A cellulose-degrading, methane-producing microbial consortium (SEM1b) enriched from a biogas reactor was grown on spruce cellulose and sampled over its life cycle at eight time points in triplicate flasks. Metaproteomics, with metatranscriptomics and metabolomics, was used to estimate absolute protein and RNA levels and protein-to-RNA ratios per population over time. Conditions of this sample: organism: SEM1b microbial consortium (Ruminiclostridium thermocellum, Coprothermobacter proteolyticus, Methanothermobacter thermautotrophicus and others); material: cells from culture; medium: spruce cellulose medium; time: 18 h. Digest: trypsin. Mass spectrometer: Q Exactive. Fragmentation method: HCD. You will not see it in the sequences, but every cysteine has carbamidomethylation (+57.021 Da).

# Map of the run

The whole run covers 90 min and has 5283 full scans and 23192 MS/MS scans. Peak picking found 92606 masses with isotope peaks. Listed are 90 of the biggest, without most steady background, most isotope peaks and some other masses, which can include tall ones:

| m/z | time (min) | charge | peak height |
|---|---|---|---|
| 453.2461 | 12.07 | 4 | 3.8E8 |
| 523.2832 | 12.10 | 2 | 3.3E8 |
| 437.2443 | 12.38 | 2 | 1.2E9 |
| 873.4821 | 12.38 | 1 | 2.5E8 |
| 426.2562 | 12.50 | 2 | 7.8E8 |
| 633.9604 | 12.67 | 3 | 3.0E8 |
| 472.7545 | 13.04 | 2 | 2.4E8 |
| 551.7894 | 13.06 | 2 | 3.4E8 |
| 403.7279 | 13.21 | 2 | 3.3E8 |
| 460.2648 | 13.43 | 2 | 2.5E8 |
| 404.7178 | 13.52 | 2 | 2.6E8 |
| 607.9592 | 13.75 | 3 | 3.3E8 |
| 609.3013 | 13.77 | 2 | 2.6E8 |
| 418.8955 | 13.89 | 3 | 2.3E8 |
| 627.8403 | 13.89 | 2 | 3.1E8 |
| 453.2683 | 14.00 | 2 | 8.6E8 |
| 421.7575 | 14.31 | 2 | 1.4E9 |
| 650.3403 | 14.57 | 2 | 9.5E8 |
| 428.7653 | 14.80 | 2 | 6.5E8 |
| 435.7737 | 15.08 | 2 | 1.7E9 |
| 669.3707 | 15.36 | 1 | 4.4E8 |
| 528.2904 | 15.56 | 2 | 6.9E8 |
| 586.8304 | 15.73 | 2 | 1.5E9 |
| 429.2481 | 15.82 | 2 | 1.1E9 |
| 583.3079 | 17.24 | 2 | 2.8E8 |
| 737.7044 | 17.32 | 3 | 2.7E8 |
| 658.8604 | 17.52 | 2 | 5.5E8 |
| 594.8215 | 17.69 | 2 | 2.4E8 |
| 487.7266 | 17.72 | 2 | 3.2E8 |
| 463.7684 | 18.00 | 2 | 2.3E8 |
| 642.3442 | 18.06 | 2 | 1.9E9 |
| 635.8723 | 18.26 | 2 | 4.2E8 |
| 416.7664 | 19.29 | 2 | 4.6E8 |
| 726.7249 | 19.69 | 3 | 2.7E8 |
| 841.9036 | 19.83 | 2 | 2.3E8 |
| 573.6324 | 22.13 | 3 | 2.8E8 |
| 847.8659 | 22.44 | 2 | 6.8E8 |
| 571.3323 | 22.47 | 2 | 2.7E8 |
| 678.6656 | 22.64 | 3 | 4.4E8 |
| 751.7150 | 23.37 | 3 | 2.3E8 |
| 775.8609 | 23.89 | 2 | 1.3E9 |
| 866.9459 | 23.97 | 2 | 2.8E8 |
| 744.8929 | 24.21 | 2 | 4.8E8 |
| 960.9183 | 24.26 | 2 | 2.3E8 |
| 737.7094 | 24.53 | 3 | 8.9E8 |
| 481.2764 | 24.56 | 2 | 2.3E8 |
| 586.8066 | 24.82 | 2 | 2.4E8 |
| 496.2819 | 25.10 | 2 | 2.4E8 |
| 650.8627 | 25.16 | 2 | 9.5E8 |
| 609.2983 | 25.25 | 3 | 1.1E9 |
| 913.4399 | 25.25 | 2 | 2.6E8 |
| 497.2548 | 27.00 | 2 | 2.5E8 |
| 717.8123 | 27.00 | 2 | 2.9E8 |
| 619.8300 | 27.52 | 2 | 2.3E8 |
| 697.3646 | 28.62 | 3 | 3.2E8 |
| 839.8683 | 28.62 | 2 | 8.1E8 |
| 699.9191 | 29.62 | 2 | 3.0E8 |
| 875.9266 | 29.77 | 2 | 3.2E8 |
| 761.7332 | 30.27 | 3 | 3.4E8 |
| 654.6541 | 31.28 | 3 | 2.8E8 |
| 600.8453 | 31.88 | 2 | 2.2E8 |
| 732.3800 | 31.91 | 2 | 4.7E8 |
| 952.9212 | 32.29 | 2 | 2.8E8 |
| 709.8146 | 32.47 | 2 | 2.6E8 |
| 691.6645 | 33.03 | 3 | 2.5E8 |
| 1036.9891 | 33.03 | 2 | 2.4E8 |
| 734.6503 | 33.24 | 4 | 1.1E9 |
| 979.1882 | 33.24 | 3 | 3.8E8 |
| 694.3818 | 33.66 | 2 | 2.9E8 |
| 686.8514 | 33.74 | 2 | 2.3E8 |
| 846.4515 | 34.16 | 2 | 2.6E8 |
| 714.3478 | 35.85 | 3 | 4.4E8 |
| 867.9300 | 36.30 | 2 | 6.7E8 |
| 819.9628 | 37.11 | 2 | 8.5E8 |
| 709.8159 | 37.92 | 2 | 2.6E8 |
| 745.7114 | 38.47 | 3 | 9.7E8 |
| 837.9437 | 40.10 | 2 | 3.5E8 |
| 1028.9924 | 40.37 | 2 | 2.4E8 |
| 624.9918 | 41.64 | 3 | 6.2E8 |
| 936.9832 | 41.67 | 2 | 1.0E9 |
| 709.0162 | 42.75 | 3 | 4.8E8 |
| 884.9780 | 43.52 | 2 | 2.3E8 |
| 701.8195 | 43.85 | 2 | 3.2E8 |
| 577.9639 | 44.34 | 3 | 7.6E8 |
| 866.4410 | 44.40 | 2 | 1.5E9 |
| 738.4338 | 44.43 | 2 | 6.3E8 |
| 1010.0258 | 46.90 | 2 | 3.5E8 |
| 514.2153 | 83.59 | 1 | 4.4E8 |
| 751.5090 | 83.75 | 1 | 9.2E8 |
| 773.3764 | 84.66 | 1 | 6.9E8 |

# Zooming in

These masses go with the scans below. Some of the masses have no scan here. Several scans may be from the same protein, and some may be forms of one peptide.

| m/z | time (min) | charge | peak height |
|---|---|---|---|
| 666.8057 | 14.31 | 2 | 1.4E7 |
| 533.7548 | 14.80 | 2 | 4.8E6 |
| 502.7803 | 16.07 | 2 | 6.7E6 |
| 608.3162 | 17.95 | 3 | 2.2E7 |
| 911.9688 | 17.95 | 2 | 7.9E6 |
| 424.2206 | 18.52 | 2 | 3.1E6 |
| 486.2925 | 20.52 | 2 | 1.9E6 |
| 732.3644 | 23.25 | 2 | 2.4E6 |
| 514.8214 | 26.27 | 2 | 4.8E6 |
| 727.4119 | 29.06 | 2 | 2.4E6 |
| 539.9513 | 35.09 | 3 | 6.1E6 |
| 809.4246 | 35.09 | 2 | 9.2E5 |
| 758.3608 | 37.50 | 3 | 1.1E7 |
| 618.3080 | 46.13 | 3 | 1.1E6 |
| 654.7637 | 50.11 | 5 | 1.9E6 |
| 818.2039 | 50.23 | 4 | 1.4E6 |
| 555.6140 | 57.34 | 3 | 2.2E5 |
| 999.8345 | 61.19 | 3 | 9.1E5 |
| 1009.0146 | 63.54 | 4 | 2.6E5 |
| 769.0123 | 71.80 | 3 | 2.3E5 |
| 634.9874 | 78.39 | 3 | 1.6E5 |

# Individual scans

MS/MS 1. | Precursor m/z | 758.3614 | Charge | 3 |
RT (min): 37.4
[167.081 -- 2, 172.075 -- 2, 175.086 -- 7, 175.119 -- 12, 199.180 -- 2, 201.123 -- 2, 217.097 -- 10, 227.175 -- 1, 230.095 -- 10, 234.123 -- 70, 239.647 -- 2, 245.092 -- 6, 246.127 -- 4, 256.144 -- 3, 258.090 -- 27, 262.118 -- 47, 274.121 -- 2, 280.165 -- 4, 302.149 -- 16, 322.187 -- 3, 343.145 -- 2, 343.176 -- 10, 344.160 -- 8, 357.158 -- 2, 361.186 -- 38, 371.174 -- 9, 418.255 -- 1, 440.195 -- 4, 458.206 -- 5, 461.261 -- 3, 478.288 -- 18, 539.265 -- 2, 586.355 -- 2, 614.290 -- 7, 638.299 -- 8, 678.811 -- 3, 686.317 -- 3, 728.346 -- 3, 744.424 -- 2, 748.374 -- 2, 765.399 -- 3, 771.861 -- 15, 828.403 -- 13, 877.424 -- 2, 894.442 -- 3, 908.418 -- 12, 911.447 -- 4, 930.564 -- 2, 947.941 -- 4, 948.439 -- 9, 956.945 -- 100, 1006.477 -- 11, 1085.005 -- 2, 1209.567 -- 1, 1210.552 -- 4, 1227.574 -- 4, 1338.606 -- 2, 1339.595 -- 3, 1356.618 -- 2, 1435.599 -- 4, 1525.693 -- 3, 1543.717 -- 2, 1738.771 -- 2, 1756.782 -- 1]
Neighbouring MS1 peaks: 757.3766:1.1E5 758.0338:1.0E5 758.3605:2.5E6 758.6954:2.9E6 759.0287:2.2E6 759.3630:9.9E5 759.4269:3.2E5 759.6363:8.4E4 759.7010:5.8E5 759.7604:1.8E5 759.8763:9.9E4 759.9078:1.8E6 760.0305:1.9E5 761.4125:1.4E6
Fragment assignments: -
Proposed peptide: none found

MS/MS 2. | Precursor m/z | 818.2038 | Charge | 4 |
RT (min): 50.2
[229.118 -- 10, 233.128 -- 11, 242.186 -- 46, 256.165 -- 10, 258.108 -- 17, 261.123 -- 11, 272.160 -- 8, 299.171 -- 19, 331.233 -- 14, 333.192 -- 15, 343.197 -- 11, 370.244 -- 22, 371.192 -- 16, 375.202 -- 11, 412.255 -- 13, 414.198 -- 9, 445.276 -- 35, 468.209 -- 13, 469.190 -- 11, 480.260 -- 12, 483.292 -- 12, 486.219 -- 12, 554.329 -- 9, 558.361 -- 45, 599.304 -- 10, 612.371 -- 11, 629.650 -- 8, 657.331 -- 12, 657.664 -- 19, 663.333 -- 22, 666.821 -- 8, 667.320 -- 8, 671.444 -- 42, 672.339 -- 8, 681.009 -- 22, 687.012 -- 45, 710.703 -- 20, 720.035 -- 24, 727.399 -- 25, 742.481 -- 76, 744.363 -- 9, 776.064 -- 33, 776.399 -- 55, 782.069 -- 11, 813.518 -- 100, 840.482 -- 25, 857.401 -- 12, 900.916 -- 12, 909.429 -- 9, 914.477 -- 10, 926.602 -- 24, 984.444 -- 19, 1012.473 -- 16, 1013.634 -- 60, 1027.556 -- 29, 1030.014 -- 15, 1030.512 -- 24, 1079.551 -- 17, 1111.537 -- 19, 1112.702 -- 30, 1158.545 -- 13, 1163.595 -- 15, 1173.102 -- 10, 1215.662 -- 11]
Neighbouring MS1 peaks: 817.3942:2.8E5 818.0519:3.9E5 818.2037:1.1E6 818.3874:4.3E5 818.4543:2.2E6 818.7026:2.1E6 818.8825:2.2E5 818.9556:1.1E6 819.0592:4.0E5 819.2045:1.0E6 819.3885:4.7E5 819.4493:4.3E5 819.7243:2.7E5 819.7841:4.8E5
Fragment assignments:
  331.233 y3+ +ALK
  445.276 y4+ +N
  558.361 y5+ +I
  671.444 y6+ +I
  742.481 y7+ +A
  813.518 y8+ +A
  926.602 y9+ +L
  242.186 b2+ +LK
  370.244 b3+ +Q
  612.371 b5+ +EL
  727.399 b6+ +D
  840.482 b7+ +I
  1163.595 b21-NH3++
  256.165 int(LAA)
  272.160 int(TAV)
  299.171 int(INA)
  371.192 int(QEL)
  412.255 int(AIIN)
  486.219 int(QELD)
Proposed peptide: LKQELDIPVFHDDQ(deam)HGTAVVVLAAIINALK as its M+1 isotope (prob. 60%); or LKQELDIPVFHDDQHGTAVVVLAAIINALK as its M+2 isotope (prob. 30%)
From: NADP-dependent malic enzyme (Conversion of malate into pyruvate) (ytsJ, F4LVC1, Tepidanaerobacter acetatoxydans)

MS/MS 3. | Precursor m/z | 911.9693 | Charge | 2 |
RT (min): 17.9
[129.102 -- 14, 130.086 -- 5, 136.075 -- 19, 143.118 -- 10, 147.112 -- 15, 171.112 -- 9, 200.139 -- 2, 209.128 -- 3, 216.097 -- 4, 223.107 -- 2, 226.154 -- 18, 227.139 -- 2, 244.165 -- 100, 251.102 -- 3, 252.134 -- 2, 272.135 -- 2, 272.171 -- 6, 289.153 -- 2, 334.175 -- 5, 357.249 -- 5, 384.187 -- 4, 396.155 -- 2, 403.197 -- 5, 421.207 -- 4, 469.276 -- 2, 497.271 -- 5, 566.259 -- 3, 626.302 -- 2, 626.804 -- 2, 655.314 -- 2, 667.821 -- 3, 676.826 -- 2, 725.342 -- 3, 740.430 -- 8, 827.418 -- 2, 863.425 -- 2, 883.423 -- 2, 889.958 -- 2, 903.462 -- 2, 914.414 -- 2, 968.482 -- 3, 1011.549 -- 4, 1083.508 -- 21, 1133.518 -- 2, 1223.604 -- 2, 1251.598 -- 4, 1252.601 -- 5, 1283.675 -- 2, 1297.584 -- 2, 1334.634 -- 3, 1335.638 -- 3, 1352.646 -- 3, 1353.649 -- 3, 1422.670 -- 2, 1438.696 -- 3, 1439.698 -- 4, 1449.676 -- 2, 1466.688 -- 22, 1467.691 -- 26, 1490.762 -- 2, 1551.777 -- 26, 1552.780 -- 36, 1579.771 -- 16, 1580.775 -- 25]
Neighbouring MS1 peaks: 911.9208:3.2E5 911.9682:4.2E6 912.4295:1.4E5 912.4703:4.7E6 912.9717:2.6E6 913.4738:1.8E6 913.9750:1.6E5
Fragment assignments:
  147.112 y1+ +K
  244.165 y2+ +P
  357.249 y3+ +I
  740.430 y7+
  1011.549 y9+ +RD
  171.112 b2+ +AV
  334.175 b3+ +Y
  421.207 b4+ +S
  968.482 b8+
  1083.508 b9+ +D
  1352.646 b12+ +PTA
  676.826 b12++
  1466.688 b13+ +N
  1579.771 b14+ +I
  129.102 y1-H2O+
  130.086 y1-NH3+
  226.154 y2-H2O+
  227.139 y2-NH3+
  497.271 y9-H2O++
  403.197 b4-H2O+
  566.259 b5-H2O+
  1334.634 b12-H2O+
  667.821 b12-H2O++
  143.118 a2+
  1438.696 a13+
  1551.777 a14+
  903.462 precursor-NH3++
  223.107 int(YS-CO)
  251.102 int(YS)
  272.135 int(DR)
  384.187 int(PTAN)
  136.075 Y immonium
  1335.638 b12-H2O+ M+1
  1353.649 b12+ M+1
  1439.698 a13+ M+1
  1467.691 b13+ M+1
  1552.780 a14+ M+1
  1580.775 b14+ M+1
Proposed peptide: AVYSYLDRDPTANIPK (prob. 95%)
From: Radical SAM domain protein (Cst_c23380, L7VUN2, Thermoclostridium stercorarium)

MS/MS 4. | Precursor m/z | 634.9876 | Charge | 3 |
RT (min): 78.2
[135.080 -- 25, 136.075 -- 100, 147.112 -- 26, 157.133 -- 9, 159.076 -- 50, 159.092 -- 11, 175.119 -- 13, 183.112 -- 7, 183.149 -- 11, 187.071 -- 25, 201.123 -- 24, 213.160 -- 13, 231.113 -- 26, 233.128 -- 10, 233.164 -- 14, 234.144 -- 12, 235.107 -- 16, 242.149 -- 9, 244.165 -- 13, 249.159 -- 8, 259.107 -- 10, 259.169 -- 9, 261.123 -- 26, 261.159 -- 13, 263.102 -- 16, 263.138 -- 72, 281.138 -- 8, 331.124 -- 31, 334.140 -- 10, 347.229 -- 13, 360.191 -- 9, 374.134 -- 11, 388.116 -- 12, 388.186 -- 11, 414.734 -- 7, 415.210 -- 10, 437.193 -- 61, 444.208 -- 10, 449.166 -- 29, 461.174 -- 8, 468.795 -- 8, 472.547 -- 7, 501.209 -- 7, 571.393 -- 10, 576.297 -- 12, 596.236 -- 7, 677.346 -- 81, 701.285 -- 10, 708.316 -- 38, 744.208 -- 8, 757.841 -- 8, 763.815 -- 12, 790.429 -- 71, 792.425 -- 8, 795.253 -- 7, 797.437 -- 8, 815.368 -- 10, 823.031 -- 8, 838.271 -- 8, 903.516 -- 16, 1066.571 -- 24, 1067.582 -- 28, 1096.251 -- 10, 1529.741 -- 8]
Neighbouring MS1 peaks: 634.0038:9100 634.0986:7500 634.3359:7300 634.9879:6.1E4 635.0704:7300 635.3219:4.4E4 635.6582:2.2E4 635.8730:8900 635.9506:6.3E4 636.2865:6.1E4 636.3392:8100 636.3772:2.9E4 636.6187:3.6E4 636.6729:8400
Fragment assignments: -
Proposed peptide: unknown

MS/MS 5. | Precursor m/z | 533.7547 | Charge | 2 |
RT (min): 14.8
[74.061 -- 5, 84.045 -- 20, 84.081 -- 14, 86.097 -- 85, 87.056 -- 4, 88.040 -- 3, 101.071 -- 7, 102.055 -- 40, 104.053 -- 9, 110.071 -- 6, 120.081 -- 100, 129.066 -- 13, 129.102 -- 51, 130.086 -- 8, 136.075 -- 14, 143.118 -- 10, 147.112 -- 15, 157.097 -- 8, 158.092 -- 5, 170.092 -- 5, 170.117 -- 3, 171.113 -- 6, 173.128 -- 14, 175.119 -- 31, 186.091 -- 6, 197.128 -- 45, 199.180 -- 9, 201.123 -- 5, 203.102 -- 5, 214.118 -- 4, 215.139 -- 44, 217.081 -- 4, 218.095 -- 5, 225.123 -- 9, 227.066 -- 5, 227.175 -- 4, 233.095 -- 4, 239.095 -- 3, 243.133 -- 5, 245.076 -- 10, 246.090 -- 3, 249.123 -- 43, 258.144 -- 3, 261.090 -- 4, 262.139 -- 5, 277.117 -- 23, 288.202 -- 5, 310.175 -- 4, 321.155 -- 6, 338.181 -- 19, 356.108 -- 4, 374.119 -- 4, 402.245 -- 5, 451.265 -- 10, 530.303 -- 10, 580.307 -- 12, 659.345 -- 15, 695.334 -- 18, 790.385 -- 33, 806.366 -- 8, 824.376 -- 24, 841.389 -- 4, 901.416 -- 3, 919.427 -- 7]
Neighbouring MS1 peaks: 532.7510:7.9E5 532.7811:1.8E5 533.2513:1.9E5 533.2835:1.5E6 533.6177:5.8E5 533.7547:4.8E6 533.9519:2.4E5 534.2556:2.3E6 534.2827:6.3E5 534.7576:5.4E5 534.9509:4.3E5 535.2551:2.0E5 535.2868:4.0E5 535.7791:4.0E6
Fragment assignments:
  175.119 y1+ +R
  288.202 y2+ +L
  402.245 y3+ +N
  530.303 y4+ +Q
  659.345 y5+ +E
  790.385 y6+ +M
  919.427 y7+ +E
  277.117 b2+ +FE
  158.092 y1-NH3+
  901.416 y7-H2O+
  249.123 a2+
  233.095 int(EM-CO)
  261.090 int(EM)
  84.045 E-H2O immonium
  86.097 L/I immonium
  87.056 N immonium
  101.071 Q immonium
  102.055 E immonium
  104.053 M immonium
  120.081 F immonium
Proposed peptide: FEMEQNLR (prob. 98%)
From: Keratin, type I cytoskeletal 9 (KRT9, P35527, Homo sapiens) (or a close relative), a common contaminant
Likely also present: EIEDEIYR, charge 2, m/z 533.76; its peaks: b2+ 243.133, y2+ 338.181, y3+ 451.265, y4+ 580.307, y5+ 695.334, y6+ 824.376

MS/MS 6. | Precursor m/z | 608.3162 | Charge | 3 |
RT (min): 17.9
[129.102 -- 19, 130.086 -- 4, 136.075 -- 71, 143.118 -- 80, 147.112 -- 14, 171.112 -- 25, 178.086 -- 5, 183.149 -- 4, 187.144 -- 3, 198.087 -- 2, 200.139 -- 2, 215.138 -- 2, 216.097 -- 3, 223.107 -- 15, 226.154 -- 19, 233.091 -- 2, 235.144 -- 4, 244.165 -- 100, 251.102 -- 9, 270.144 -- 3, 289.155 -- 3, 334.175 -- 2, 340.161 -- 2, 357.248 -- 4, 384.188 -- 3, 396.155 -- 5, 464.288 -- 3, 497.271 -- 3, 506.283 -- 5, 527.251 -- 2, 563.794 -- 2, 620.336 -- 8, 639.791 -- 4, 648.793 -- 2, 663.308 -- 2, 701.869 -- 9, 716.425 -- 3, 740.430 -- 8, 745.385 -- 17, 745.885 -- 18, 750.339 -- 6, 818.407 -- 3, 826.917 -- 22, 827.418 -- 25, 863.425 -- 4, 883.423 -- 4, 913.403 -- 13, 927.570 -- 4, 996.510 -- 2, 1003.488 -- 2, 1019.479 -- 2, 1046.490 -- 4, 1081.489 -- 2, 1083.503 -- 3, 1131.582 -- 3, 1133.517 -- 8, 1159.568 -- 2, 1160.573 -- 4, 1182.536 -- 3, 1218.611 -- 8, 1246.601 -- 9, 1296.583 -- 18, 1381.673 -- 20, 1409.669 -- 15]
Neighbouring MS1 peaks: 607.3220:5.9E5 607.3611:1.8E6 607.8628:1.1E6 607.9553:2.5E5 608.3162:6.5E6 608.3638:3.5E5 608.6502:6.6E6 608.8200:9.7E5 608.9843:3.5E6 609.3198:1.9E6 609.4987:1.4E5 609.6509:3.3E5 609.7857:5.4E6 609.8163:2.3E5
Same neutral mass as scan 3, in a different charge state and at about the same time. Recurring here: scan 3's b2+, b3+, b9+, y1+, y2+, y3+ and y7+.
Fragment assignments:
  147.112 y1+ +K
  244.165 y2+ +P
  357.248 y3+ +I
  740.430 y7+
  506.283 y9++ +RD
  563.794 y10++ +D
  620.336 y11++ +L
  701.869 y12++ +Y
  745.385 y13++ +S
  826.917 y14++ +Y
  171.112 b2+ +AV
  334.175 b3+ +Y
  1083.503 b9+
  129.102 y1-H2O+
  130.086 y1-NH3+
  226.154 y2-H2O+
  497.271 y9-H2O++
  818.407 y14-NH3++
  143.118 a2+
  223.107 int(YS-CO)
  233.091 int(YS-H2O)
  251.102 int(YS)
  270.144 int(PTA)
  384.188 int(PTAN)
  527.251 int(YSYL)
  136.075 Y immonium
  745.885 y13++ M+1
  827.418 y14++ M+1
Proposed peptide: AVYSYLDRDPTANIPK (prob. 99%)
From: Radical SAM domain protein (Cst_c23380, L7VUN2, Thermoclostridium stercorarium)

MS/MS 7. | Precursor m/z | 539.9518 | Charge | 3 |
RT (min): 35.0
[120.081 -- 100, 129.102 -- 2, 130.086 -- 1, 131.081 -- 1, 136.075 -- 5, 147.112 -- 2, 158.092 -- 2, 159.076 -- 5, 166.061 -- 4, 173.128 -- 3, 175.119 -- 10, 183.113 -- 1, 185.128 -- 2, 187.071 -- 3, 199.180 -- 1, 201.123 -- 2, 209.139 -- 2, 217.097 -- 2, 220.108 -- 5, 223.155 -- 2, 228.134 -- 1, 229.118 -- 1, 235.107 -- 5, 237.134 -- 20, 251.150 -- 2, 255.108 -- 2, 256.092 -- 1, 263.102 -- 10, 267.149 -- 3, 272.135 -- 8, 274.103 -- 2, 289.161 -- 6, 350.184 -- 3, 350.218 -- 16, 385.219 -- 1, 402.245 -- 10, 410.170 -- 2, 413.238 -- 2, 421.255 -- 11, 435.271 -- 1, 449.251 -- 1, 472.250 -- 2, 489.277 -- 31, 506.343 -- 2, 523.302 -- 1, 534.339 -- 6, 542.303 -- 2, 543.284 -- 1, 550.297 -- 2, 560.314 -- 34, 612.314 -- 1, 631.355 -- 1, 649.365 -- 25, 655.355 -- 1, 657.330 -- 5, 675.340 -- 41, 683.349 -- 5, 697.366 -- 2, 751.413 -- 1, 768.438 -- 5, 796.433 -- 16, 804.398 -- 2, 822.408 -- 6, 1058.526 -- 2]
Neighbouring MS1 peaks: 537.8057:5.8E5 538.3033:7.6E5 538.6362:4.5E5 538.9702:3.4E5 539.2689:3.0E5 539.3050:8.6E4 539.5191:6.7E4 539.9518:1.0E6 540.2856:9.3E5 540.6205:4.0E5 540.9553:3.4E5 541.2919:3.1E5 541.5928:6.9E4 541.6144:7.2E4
Fragment assignments:
  175.119 y1+ +R
  289.161 y2+ +N
  402.245 y3+ +I
  489.277 y4+ +S
  560.314 y5+ +A
  675.340 y6+ +D
  822.408 y7+ +F
  237.134 b2+ +VH
  350.218 b3+ +I
  421.255 b4+ +A
  534.339 b5+ +L
  649.365 b6+ +D
  796.433 b7+ +F
  472.250 b8++ +F
  1058.526 b9+ +D
  158.092 y1-NH3+
  272.135 y2-NH3+
  385.219 y3-NH3+
  542.303 y5-H2O+
  543.284 y5-NH3+
  657.330 y6-H2O+
  804.398 y7-H2O+
  631.355 b6-H2O+
  209.139 a2+
  506.343 a5+
  768.438 a7+
  131.081 int(AS-CO)
  159.076 int(AS)
  173.128 int(SI-CO)
  183.113 int(SI-H2O)
  185.128 int(IA)
  187.071 int(DA)
  201.123 int(SI)
  223.155 int(HI-CO)
  228.134 int(IN)
  229.118 int(LD)
  235.107 int(DF-CO)
  251.150 int(HI)
  256.092 int(DAS-H2O)
  263.102 int(DF)
  274.103 int(DAS)
  410.170 int(DFF)
  413.238 int(IALD)
  435.271 int(HIAL)
  120.081 F immonium
Proposed peptide: VHIALDFFDASINR (prob. 99%)
From: L-rhamnose isomerase (rhaA, L7VQ35, Thermoclostridium stercorarium)

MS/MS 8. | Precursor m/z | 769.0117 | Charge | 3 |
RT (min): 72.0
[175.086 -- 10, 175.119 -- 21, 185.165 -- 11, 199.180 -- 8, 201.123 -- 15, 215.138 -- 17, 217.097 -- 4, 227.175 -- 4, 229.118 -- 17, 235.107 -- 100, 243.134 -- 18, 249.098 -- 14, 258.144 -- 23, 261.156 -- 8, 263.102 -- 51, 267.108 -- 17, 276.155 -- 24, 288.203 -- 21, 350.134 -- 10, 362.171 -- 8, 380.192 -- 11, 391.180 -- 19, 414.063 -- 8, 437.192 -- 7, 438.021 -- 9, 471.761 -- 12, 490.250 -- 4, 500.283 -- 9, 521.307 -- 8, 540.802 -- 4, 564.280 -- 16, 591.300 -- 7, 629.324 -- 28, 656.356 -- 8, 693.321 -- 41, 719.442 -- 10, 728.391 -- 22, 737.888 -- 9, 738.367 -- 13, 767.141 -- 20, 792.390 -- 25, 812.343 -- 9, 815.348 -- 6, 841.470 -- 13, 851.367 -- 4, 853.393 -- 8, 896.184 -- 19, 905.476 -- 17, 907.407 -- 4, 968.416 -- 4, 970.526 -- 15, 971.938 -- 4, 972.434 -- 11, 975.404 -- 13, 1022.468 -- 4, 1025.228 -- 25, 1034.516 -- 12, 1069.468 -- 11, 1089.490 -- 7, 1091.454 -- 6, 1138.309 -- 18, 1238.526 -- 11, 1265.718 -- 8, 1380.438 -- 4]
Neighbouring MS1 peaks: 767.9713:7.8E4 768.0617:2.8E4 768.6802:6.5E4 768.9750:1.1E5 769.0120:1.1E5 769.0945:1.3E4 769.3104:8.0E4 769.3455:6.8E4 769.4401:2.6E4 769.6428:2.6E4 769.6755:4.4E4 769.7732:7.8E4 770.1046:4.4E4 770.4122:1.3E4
Fragment assignments: -
Proposed peptide: not identified

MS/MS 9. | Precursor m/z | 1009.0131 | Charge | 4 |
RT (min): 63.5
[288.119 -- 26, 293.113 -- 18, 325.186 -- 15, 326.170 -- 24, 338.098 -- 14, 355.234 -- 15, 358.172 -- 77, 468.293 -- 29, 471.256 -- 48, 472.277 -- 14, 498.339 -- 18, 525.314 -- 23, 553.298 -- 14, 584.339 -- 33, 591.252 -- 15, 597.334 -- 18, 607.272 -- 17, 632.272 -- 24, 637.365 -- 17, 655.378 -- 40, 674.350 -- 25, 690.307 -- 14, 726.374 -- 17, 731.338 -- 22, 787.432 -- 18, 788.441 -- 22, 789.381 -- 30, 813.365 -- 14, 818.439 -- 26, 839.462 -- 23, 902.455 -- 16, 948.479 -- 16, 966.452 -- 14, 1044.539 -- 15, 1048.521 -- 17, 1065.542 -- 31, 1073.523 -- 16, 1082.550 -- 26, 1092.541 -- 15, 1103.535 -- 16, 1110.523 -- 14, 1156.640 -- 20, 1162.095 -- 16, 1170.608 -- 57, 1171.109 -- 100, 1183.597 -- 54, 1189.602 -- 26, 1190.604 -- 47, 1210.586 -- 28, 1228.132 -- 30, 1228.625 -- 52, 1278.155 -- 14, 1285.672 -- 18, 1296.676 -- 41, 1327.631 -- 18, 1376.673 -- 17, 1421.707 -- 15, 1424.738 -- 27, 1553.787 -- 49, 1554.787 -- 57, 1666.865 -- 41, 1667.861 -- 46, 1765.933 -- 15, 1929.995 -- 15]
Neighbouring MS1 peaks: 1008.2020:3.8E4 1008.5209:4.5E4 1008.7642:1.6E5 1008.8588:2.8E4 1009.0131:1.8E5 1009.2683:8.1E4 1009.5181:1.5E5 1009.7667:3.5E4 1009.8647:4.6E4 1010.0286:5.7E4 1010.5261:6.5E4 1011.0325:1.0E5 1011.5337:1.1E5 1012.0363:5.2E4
Fragment assignments:
  468.293 y4+
  597.334 y5+ +E
  726.374 y6+ +E
  839.462 y7+ +L
  1082.550 y9+ +NE
  1183.597 y10+ +T
  1296.676 y11+ +L
  1424.738 y12+ +Q
  1553.787 y13+ +E
  1666.865 y14+ +I
  1765.933 y15+ +V
  1065.542 y19++
  1170.608 y21++ +PL
  1228.132 y22++ +D
  358.172 b3+ +TQQ
  471.256 b4+ +I
  584.339 b5+ +L
  655.378 b6+ +A
  818.439 b7+ +Y
  1190.604 b11+
  1376.673 b13+ +AD
  1162.095 y21-NH3++
  637.365 b6-H2O+
  1073.523 b10-H2O+
  288.119 int(ADT)
  293.113 int(YE)
  325.186 int(PLGG)
  326.170 int(DPL)
  355.234 int(QIL)
  1171.109 y21++ M+1
  1228.625 y22++ M+1
  1554.787 y13+ M+1
  1667.861 y14+ M+1
Proposed peptide: TQQILAYESGVADTVDPLGGSYVIEQLTNELEEHIAK as its M+2 isotope (prob. 99%)
From: Methylmalonyl-CoA mutase, N-domain/subunit (sbm, B5Y8Z8, Coprothermobacter proteolyticus)

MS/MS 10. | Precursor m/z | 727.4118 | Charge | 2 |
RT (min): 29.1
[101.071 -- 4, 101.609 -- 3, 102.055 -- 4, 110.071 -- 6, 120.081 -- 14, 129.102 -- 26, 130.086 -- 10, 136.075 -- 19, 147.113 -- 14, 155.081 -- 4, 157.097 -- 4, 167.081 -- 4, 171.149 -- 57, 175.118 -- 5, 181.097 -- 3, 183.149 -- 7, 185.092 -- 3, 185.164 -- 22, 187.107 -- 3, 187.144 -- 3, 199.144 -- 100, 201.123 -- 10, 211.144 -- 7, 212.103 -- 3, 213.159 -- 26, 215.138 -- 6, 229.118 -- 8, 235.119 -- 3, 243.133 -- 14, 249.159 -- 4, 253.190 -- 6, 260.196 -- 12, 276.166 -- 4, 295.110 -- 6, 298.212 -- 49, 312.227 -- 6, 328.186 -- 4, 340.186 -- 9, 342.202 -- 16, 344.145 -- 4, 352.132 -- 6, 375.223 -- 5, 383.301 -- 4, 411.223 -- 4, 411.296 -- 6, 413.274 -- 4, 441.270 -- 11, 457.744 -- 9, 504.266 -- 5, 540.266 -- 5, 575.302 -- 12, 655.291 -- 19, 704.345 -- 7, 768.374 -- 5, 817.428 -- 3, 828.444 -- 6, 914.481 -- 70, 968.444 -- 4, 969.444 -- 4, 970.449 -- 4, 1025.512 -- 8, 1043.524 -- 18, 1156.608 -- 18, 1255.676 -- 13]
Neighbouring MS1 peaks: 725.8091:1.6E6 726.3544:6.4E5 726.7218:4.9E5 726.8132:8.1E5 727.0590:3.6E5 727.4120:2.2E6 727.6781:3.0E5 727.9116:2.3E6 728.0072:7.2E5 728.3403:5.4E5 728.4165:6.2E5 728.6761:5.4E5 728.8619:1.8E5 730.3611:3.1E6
Fragment assignments:
  147.113 y1+ +K
  260.196 y2+ +I
  375.223 y3+ +D
  504.266 y4+ +E
  575.302 y5+ +A
  704.345 y6+ +E
  817.428 y7+ +L
  914.481 y8+ +P
  457.744 y8++
  1043.524 y9+ +E
  1156.608 y10+ +L
  1255.676 y11+ +V
  199.144 b2+ +VV
  298.212 b3+ +V
  411.296 b4+ +L
  129.102 y1-H2O+
  130.086 y1-NH3+
  1025.512 y9-H2O+
  171.149 a2+
  383.301 a4+
  183.149 int(PL-CO)
  185.164 int(VL-CO)
  201.123 int(DI-CO)
  211.144 int(PL)
  213.159 int(VL)
  215.138 int(LE-CO)
  229.118 int(DI)
  243.133 int(LE)
  312.227 int(VVL)
  340.186 int(LEP)
  342.202 int(VLE)
  411.223 int(PLEA)
  441.270 int(VVLE)
  540.266 int(PLEAE)
  655.291 int(PLEAED)
  102.055 E immonium
Proposed peptide: VVVLEPLEAEDIK (prob. 99%)
From: Replication-associated recombination protein A (COPRO5265_1250, B5Y9V9, Coprothermobacter proteolyticus)

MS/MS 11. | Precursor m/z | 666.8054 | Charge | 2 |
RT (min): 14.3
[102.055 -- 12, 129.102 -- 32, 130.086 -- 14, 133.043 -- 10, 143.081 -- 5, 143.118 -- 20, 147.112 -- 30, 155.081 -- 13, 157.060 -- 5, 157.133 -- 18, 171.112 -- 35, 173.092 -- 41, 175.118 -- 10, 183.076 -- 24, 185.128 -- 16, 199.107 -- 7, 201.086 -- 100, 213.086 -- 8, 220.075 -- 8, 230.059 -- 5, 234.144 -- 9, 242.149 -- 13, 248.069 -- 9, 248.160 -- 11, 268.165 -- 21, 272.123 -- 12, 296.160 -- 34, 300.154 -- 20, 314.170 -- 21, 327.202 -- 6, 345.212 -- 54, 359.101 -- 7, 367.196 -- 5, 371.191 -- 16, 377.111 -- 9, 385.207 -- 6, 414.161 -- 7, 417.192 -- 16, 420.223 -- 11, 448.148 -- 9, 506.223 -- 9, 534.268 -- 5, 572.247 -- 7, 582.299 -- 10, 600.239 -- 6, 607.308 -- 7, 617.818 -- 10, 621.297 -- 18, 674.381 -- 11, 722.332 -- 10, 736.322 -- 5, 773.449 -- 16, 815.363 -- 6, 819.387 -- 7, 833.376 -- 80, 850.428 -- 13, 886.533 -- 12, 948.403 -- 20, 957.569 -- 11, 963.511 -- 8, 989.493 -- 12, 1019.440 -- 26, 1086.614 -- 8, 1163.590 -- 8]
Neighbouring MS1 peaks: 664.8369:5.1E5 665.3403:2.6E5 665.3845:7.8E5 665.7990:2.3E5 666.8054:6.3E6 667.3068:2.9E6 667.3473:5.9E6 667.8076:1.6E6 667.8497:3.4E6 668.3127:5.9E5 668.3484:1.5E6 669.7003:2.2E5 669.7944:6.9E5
Fragment assignments:
  147.112 y1+ +K
  234.144 y2+ +S
  420.223 y3+ +W
  534.268 y4+ +N
  621.297 y5+ +S
  736.322 y6+ +N(deam)
  833.376 y7+ +P
  417.192 y7++
  948.403 y8+ +D
  1019.440 y9+ +A
  201.086 b2+ +EA
  314.170 b3+ +I
  385.207 b4+ +A
  129.102 y1-H2O+
  130.086 y1-NH3+
  815.363 y7-H2O+
  183.076 b2-H2O+
  296.160 b3-H2O+
  367.196 b4-H2O+
  102.055 a1+
  173.092 a2+
  157.133 int(AI-CO)
  185.128 int(AI)
  213.086 int(DP)
  300.154 int(IAD)
  371.191 int(AIAD)
  414.161 int(PN(deam)SN)
  600.239 int(PN(deam)SNW)
Proposed peptide: EAIADPN(deam)SNWSK (prob. 99%)
From: Radical SAM domain protein (Cst_c23380, L7VUN2, Thermoclostridium stercorarium)

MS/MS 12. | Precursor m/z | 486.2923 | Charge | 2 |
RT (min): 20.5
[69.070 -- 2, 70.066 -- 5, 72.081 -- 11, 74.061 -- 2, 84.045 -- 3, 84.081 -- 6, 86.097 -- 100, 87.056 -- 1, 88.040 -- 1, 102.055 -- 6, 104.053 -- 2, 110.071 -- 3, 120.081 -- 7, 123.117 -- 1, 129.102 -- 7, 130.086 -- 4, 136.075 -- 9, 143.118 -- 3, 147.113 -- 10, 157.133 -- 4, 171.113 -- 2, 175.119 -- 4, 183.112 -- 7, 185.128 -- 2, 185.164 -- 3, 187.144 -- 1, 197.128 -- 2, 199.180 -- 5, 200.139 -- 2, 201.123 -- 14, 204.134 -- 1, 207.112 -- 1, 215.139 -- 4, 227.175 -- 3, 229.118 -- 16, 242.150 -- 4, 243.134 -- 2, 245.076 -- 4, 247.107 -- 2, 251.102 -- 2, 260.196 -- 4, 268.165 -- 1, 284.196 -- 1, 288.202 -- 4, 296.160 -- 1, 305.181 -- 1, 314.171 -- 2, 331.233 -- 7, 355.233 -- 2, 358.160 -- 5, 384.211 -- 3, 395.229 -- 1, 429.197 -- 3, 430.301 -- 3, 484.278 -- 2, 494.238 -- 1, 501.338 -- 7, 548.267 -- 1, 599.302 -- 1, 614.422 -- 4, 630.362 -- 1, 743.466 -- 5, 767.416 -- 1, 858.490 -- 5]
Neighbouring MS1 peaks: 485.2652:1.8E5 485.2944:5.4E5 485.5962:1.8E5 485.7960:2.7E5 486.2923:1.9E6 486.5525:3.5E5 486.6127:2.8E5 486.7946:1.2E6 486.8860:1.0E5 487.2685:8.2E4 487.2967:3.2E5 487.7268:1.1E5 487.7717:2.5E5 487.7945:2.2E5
Fragment assignments:
  147.113 y1+ +K
  260.196 y2+ +L
  331.233 y3+ +A
  430.301 y4+ +V
  501.338 y5+ +A
  614.422 y6+ +I
  743.466 y7+ +E
  858.490 y8+ +D
  229.118 b2+ +LD
  358.160 b3+ +E
  129.102 y1-H2O+
  130.086 y1-NH3+
  201.123 a2+
  143.118 int(AV-CO)
  157.133 int(IA-CO)
  171.113 int(AV)
  185.128 int(IA)
  215.139 int(EI-CO)
  242.150 int(AVA)
  243.134 int(EI)
  245.076 int(DE)
  284.196 int(IAV)
  296.160 int(EIA-H2O)
  314.171 int(EIA)
  355.233 int(IAVA)
  429.197 int(DEIA)
  72.081 V immonium
  84.045 E-H2O immonium
  84.081 K-NH3 immonium
  86.097 L/I immonium
  88.040 D immonium
  102.055 E immonium
Proposed peptide: LDEIAVALK (prob. 99%)
From: Peptidase C11 clostripain (Cthe_0249, A3DC09, Acetivibrio thermocellus)

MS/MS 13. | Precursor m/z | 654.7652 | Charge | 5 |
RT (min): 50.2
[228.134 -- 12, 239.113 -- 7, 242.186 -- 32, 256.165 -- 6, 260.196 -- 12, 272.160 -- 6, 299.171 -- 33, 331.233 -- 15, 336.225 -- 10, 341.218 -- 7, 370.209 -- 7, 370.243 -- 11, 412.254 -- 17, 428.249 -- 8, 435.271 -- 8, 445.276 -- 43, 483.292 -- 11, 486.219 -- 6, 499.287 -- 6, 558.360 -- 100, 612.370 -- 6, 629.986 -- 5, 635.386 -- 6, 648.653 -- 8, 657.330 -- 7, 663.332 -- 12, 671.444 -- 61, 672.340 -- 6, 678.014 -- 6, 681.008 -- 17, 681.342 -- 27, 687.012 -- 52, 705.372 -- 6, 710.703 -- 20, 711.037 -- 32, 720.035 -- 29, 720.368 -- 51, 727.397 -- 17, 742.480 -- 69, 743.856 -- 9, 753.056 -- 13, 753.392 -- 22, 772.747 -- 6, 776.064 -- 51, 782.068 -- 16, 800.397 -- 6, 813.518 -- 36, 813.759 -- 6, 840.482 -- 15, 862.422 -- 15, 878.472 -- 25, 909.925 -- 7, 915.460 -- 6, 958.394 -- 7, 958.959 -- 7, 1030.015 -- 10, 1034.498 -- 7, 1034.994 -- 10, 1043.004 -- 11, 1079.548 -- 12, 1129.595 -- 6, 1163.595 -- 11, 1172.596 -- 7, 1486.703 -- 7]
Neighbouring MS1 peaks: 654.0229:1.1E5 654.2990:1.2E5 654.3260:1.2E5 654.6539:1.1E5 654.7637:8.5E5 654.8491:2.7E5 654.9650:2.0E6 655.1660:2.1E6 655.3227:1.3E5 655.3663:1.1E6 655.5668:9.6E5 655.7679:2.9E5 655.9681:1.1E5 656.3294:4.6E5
Fragment assignments:
  260.196 y2+ +LK
  331.233 y3+ +A
  445.276 y4+ +N
  558.360 y5+ +I
  671.444 y6+ +I
  336.225 y6++
  742.480 y7+ +A
  813.518 y8+ +A
  242.186 b2+ +LK
  370.243 b3+ +Q
  499.287 b4+ +E
  612.370 b5+ +L
  727.397 b6+ +D
  840.482 b7+ +I
  428.249 y4-NH3+
  1163.595 b21-NH3++
  228.134 int(IN)
  256.165 int(LAA)
  272.160 int(TAV)
  299.171 int(INA)
  341.218 int(IIN)
  412.254 int(AIIN)
  486.219 int(QELD)
Proposed peptide: LKQELDIPVFHDDQ(deam)HGTAVVVLAAIINALK as its M+1 isotope (prob. 50%); or LKQELDIPVFHDDQHGTAVVVLAAIINALK as its M+2 isotope (prob. 40%)
From: NADP-dependent malic enzyme (Conversion of malate into pyruvate) (ytsJ, F4LVC1, Tepidanaerobacter acetatoxydans)

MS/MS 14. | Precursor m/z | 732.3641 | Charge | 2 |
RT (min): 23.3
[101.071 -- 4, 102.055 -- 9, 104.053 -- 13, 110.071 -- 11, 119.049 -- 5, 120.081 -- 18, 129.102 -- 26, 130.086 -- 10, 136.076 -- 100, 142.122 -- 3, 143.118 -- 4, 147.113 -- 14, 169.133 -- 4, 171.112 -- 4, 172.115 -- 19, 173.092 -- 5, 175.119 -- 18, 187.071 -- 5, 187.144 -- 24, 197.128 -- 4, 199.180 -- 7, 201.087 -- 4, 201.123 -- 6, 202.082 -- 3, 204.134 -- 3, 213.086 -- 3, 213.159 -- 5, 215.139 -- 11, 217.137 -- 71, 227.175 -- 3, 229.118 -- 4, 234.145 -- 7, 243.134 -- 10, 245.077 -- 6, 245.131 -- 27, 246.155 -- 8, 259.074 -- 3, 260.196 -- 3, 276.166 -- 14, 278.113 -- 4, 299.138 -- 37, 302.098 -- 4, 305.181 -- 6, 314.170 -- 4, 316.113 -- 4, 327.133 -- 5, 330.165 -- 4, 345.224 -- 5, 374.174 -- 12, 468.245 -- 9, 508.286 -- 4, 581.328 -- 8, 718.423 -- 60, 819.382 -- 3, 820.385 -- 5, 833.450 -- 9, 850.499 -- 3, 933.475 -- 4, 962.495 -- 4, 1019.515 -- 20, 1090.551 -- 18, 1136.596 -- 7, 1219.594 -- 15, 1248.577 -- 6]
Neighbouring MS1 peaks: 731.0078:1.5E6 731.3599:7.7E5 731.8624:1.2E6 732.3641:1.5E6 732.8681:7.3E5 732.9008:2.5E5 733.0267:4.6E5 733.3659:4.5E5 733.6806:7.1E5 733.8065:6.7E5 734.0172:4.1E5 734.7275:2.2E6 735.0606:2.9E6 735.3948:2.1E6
Fragment assignments:
  175.119 y1+ +R
  246.155 y2+ +A
  345.224 y3+ +V
  508.286 y4+ +Y
  718.423 y6+ +PL
  833.450 y7+ +D
  962.495 y8+ +E
  1019.515 y9+ +G
  1090.551 y10+ +A
  1219.594 y11+ +E
  245.131 b2+ +ML
  374.174 b3+ +E
  217.137 a2+
  143.118 int(VA-CO)
  171.112 int(VA)
  173.092 int(EA-CO)
  187.071 int(GE)
  201.087 int(EA)
  213.086 int(DP)
  215.139 int(LE-CO)
  243.134 int(LE)
  245.077 int(ED)
  302.098 int(GED)
  314.170 int(LEA)
  102.055 E immonium
  104.053 M immonium
  136.076 Y immonium
Proposed peptide: MLEAGEDPLYVAR (prob. 99%)
From: Replication-associated recombination protein A (COPRO5265_1250, B5Y9V9, Coprothermobacter proteolyticus)

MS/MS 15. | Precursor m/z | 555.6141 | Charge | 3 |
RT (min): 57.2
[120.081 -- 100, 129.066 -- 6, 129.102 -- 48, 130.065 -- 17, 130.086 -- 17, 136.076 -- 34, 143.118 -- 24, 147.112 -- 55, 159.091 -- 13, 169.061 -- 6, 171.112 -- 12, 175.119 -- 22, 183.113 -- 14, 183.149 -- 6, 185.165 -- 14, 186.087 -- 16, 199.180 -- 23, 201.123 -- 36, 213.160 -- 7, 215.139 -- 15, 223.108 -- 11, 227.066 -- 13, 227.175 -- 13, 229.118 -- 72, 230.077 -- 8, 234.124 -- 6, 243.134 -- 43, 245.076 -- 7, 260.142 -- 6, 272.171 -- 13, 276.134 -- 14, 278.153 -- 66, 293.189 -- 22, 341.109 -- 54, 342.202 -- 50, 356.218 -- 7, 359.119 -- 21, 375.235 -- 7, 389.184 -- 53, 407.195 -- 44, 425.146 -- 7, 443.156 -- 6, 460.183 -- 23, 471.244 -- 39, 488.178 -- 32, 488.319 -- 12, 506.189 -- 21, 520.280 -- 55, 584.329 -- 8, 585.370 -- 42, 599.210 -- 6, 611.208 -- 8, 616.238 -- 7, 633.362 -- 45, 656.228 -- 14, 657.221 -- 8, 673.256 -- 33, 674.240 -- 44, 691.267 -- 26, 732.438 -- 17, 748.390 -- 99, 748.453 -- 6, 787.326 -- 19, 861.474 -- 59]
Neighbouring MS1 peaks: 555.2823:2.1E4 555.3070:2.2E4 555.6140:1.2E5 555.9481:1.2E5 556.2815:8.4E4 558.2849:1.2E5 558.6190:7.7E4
Fragment assignments:
  147.112 y1+ +K
  278.153 y2+ +M
  407.195 y3+ +E
  520.280 y4+ +I
  633.362 y5+ +L
  748.390 y6+ +D
  861.474 y7+ +I
  245.076 b2+ +ED
  359.119 b3+ +N
  506.189 b4+ +F
  691.267 b6+ +QG
  129.102 y1-H2O+
  130.086 y1-NH3+
  260.142 y2-H2O+
  389.184 y3-H2O+
  227.066 b2-H2O+
  341.109 b3-H2O+
  488.178 b4-H2O+
  616.238 b5-H2O+
  673.256 b6-H2O+
  674.240 b6-NH3+
  787.326 b7-NH3+
  143.118 int(GI-CO)
  171.112 int(GI)
  186.087 int(QG)
  199.180 int(II-CO)
  201.123 int(ID-CO)
  215.139 int(IE-CO)
  227.175 int(II)
  229.118 int(ID)
  230.077 int(DN)
  243.134 int(IE)
  276.134 int(FQ)
  342.202 int(IID)
  356.218 int(LIE)
  471.244 int(DLIE)
  120.081 F immonium
Proposed peptide: EDNFQGIIDLIEMK (prob. 99%)
From: Elongation factor G (fusA, A3DIZ9, Acetivibrio thermocellus)

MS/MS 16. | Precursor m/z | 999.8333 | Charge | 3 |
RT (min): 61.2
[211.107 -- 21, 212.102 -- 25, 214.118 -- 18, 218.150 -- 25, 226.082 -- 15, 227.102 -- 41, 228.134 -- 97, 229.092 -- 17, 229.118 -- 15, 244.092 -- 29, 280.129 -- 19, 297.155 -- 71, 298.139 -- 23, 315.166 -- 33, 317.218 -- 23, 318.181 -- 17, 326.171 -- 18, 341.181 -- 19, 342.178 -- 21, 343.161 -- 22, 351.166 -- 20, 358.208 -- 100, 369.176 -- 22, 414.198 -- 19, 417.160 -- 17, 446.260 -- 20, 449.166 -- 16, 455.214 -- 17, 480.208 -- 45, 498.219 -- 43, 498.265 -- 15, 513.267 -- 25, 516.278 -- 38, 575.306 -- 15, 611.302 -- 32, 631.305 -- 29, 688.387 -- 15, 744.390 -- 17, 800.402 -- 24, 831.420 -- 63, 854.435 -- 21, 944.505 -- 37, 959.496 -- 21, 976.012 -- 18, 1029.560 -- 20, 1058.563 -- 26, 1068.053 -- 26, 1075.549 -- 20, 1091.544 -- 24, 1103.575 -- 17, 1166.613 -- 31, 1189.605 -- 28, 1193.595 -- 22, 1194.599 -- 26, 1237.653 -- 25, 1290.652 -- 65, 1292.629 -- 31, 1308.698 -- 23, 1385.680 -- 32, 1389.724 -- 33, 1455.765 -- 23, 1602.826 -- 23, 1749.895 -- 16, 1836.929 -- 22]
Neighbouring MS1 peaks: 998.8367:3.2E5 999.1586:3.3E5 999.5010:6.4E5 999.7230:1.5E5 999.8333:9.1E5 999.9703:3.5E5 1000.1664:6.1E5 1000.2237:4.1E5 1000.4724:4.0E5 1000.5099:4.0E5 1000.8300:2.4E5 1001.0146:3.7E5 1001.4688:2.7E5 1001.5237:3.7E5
Fragment assignments:
  218.150 y2+ +AK
  317.218 y3+ +V
  446.260 y4+ +E
  575.306 y5+ +E
  688.387 y6+ +L
  1029.560 y9+ +NNL
  1166.613 y10+ +H
  1237.653 y11+ +A
  1308.698 y12+ +A
  1455.765 y13+ +F
  1602.826 y14+ +F
  1749.895 y15+ +F
  1836.929 y16+ +S
  1068.053 y19++ +GQL
  1103.575 y20++ +A
  228.134 b2+ +NI
  315.166 b3+ +S
  211.107 b2-NH3+
  297.155 b3-H2O+
  298.139 b3-NH3+
  342.178 int(NNL)
  417.160 int(SVDD)
  449.166 int(DDFA)
Proposed peptide: NISVDDFAGQLSFFFAAHNNLLEEVAK as its M+1 isotope (prob. 99%)
From: Methylmalonyl-CoA mutase, N-domain/subunit (sbm, B5Y8Z8, Coprothermobacter proteolyticus)

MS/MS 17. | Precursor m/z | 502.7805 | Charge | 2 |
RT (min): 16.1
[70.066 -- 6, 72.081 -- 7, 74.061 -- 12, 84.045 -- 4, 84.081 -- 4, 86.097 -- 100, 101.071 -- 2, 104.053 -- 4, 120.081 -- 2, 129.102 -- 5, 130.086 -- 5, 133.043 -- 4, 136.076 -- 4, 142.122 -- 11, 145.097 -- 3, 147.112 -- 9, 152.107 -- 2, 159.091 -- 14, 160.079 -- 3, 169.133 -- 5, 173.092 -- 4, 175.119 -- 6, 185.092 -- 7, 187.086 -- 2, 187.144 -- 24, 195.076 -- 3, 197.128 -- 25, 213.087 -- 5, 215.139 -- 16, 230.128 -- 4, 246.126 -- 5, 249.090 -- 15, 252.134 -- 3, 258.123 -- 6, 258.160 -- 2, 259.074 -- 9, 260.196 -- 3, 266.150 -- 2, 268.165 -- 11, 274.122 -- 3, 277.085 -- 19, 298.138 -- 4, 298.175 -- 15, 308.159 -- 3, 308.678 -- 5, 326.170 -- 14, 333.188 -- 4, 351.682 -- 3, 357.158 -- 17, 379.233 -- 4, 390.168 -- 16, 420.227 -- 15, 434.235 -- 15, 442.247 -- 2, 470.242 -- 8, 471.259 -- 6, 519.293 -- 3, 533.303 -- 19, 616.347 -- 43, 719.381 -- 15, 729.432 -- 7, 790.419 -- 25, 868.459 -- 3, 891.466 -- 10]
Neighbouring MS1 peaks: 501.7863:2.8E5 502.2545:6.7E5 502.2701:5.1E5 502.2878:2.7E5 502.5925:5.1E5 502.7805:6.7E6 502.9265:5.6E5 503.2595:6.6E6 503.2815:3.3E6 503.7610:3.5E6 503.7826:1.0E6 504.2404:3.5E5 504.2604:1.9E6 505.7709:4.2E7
Fragment assignments:
  175.119 y1+ +R
  333.188 y3+ +GT
  434.235 y4+ +T
  533.303 y5+ +V
  719.381 y6+ +W
  790.419 y7+ +A
  891.466 y8+ +T
  215.139 b2+ +IT
  351.682 y6-NH3++
  197.128 b2-H2O+
  268.165 b3-H2O+
  187.144 a2+
  145.097 int(TA-CO)
  173.092 int(TA)
  230.128 int(AW-CO)
  258.123 int(AW)
  72.081 V immonium
  74.061 T immonium
  86.097 L/I immonium
  159.091 W immonium
Proposed peptide: ITAWVTGTR (prob. 99%)
From: L-rhamnose isomerase (rhaA, L7VQ35, Thermoclostridium stercorarium)
Likely also present: M(ox)EIPVCIK, charge 2, m/z 503.26; its peaks: y1+ 147.112, y2+ 260.196, b2+ 277.085, b3+ 390.168, y3+ 420.227, y4+ 519.293, y5+ 616.347, y6+ 729.432

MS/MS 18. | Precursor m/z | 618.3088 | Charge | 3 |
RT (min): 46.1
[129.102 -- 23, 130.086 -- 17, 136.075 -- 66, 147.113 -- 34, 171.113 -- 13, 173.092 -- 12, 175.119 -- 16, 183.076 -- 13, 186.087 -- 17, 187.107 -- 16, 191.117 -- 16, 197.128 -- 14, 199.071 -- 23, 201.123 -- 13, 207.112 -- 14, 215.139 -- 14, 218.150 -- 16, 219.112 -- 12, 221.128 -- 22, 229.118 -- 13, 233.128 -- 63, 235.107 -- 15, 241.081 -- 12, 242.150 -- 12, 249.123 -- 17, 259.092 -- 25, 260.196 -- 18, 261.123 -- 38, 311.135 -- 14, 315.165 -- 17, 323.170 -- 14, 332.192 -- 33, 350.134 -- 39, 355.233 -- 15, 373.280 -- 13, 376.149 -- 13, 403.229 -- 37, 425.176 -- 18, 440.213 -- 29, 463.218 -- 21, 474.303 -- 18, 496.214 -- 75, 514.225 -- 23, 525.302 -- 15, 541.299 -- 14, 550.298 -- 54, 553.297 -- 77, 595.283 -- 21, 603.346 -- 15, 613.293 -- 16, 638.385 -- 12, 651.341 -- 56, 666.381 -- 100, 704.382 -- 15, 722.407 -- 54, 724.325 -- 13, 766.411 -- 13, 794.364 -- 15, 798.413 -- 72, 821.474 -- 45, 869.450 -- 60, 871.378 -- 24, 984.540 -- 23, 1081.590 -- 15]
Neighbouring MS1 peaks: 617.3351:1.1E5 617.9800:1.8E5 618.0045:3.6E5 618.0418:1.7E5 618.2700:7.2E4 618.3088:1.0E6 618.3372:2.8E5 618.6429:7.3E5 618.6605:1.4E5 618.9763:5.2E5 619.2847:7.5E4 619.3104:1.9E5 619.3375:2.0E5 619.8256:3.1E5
Fragment assignments:
  147.113 y1+ +K
  218.150 y2+ +A
  332.192 y3+ +N
  403.229 y4+ +A
  550.298 y5+ +F
  651.341 y6+ +T
  798.413 y7+ +F
  869.450 y8+ +A
  514.225 b6+
  613.293 b7+ +V
  871.378 b9+ +EE
  129.102 y1-H2O+
  130.086 y1-NH3+
  201.123 y2-NH3+
  315.165 y3-NH3+
  183.076 b2-H2O+
  311.135 b4-H2O+
  425.176 b5-H2O+
  496.214 b6-H2O+
  595.283 b7-H2O+
  724.325 b8-H2O+
  173.092 a2+
Proposed peptide: EAGANAVEEIAFTFANAK (prob. 99%)
From: Methylmalonyl-CoA mutase, N-domain/subunit (sbm, B5Y8Z8, Coprothermobacter proteolyticus)

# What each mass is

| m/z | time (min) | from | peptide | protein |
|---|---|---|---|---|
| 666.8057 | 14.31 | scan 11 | EAIADPN(deam)SNWSK | Radical SAM domain protein (L7VUN2) |
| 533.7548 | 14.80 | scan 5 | FEMEQNLR | KRT9 of Homo sapiens (or a close relative), a contaminant |
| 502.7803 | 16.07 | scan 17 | ITAWVTGTR | rhaA |
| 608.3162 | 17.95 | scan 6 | AVYSYLDRDPTANIPK | Radical SAM domain protein (L7VUN2) |
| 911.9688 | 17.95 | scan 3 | AVYSYLDRDPTANIPK | Radical SAM domain protein (L7VUN2) |
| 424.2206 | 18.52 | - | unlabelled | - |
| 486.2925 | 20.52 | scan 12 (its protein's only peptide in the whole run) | LDEIAVALK | Peptidase C11 clostripain (A3DC09) (rests on one peptide) |
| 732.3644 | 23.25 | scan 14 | MLEAGEDPLYVAR | Replication-associated recombination protein A (B5Y9V9) |
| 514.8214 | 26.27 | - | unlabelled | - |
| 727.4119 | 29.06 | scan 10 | VVVLEPLEAEDIK | Replication-associated recombination protein A (B5Y9V9) |
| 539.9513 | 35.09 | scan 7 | VHIALDFFDASINR | rhaA |
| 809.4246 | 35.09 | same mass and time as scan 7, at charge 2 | VHIALDFFDASINR | rhaA |
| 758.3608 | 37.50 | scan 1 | unlabelled | - |
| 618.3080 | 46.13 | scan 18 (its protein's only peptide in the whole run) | EAGANAVEEIAFTFANAK | sbm (rests on one peptide) |
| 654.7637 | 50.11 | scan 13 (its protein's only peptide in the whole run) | LKQELDIPVFHDDQ(deam)HGTAVVVLAAIINALK as its M+1 isotope (uncertain) | ytsJ (rests on one peptide) |
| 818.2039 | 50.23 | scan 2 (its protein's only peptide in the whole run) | LKQELDIPVFHDDQ(deam)HGTAVVVLAAIINALK as its M+1 isotope (uncertain) | ytsJ (rests on one peptide) |
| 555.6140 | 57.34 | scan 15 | EDNFQGIIDLIEMK | fusA |
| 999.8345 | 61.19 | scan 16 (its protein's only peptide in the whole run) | NISVDDFAGQLSFFFAAHNNLLEEVAK as its M+1 isotope | sbm (rests on one peptide) |
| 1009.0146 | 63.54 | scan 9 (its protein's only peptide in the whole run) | TQQILAYESGVADTVDPLGGSYVIEQLTNELEEHIAK as its M+2 isotope | sbm (rests on one peptide) |
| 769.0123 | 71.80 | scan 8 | unlabelled | - |
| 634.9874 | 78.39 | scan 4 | unlabelled | - |

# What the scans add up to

- Scans 3, 6 and 11: 2 peptides of Radical SAM domain protein (Cst_c23380, L7VUN2, Thermoclostridium stercorarium). These scans cover residues 14-29 and 52-63 of its 460 residues.
- Scans 7 and 17: 2 peptides of L-rhamnose isomerase (rhaA, L7VQ35, Thermoclostridium stercorarium). These scans cover residues 327-349 of its 425 residues.
- Scans 9, 16 and 18: 3 peptides of Methylmalonyl-CoA mutase, N-domain/subunit (sbm, B5Y8Z8, Coprothermobacter proteolyticus). These scans cover residues 238-255, 265-291 and 378-414 of its 552 residues.
- Scans 10 and 14: 2 peptides of Replication-associated recombination protein A (COPRO5265_1250, B5Y9V9, Coprothermobacter proteolyticus). These scans cover residues 163-175 and 285-297 of its 459 residues.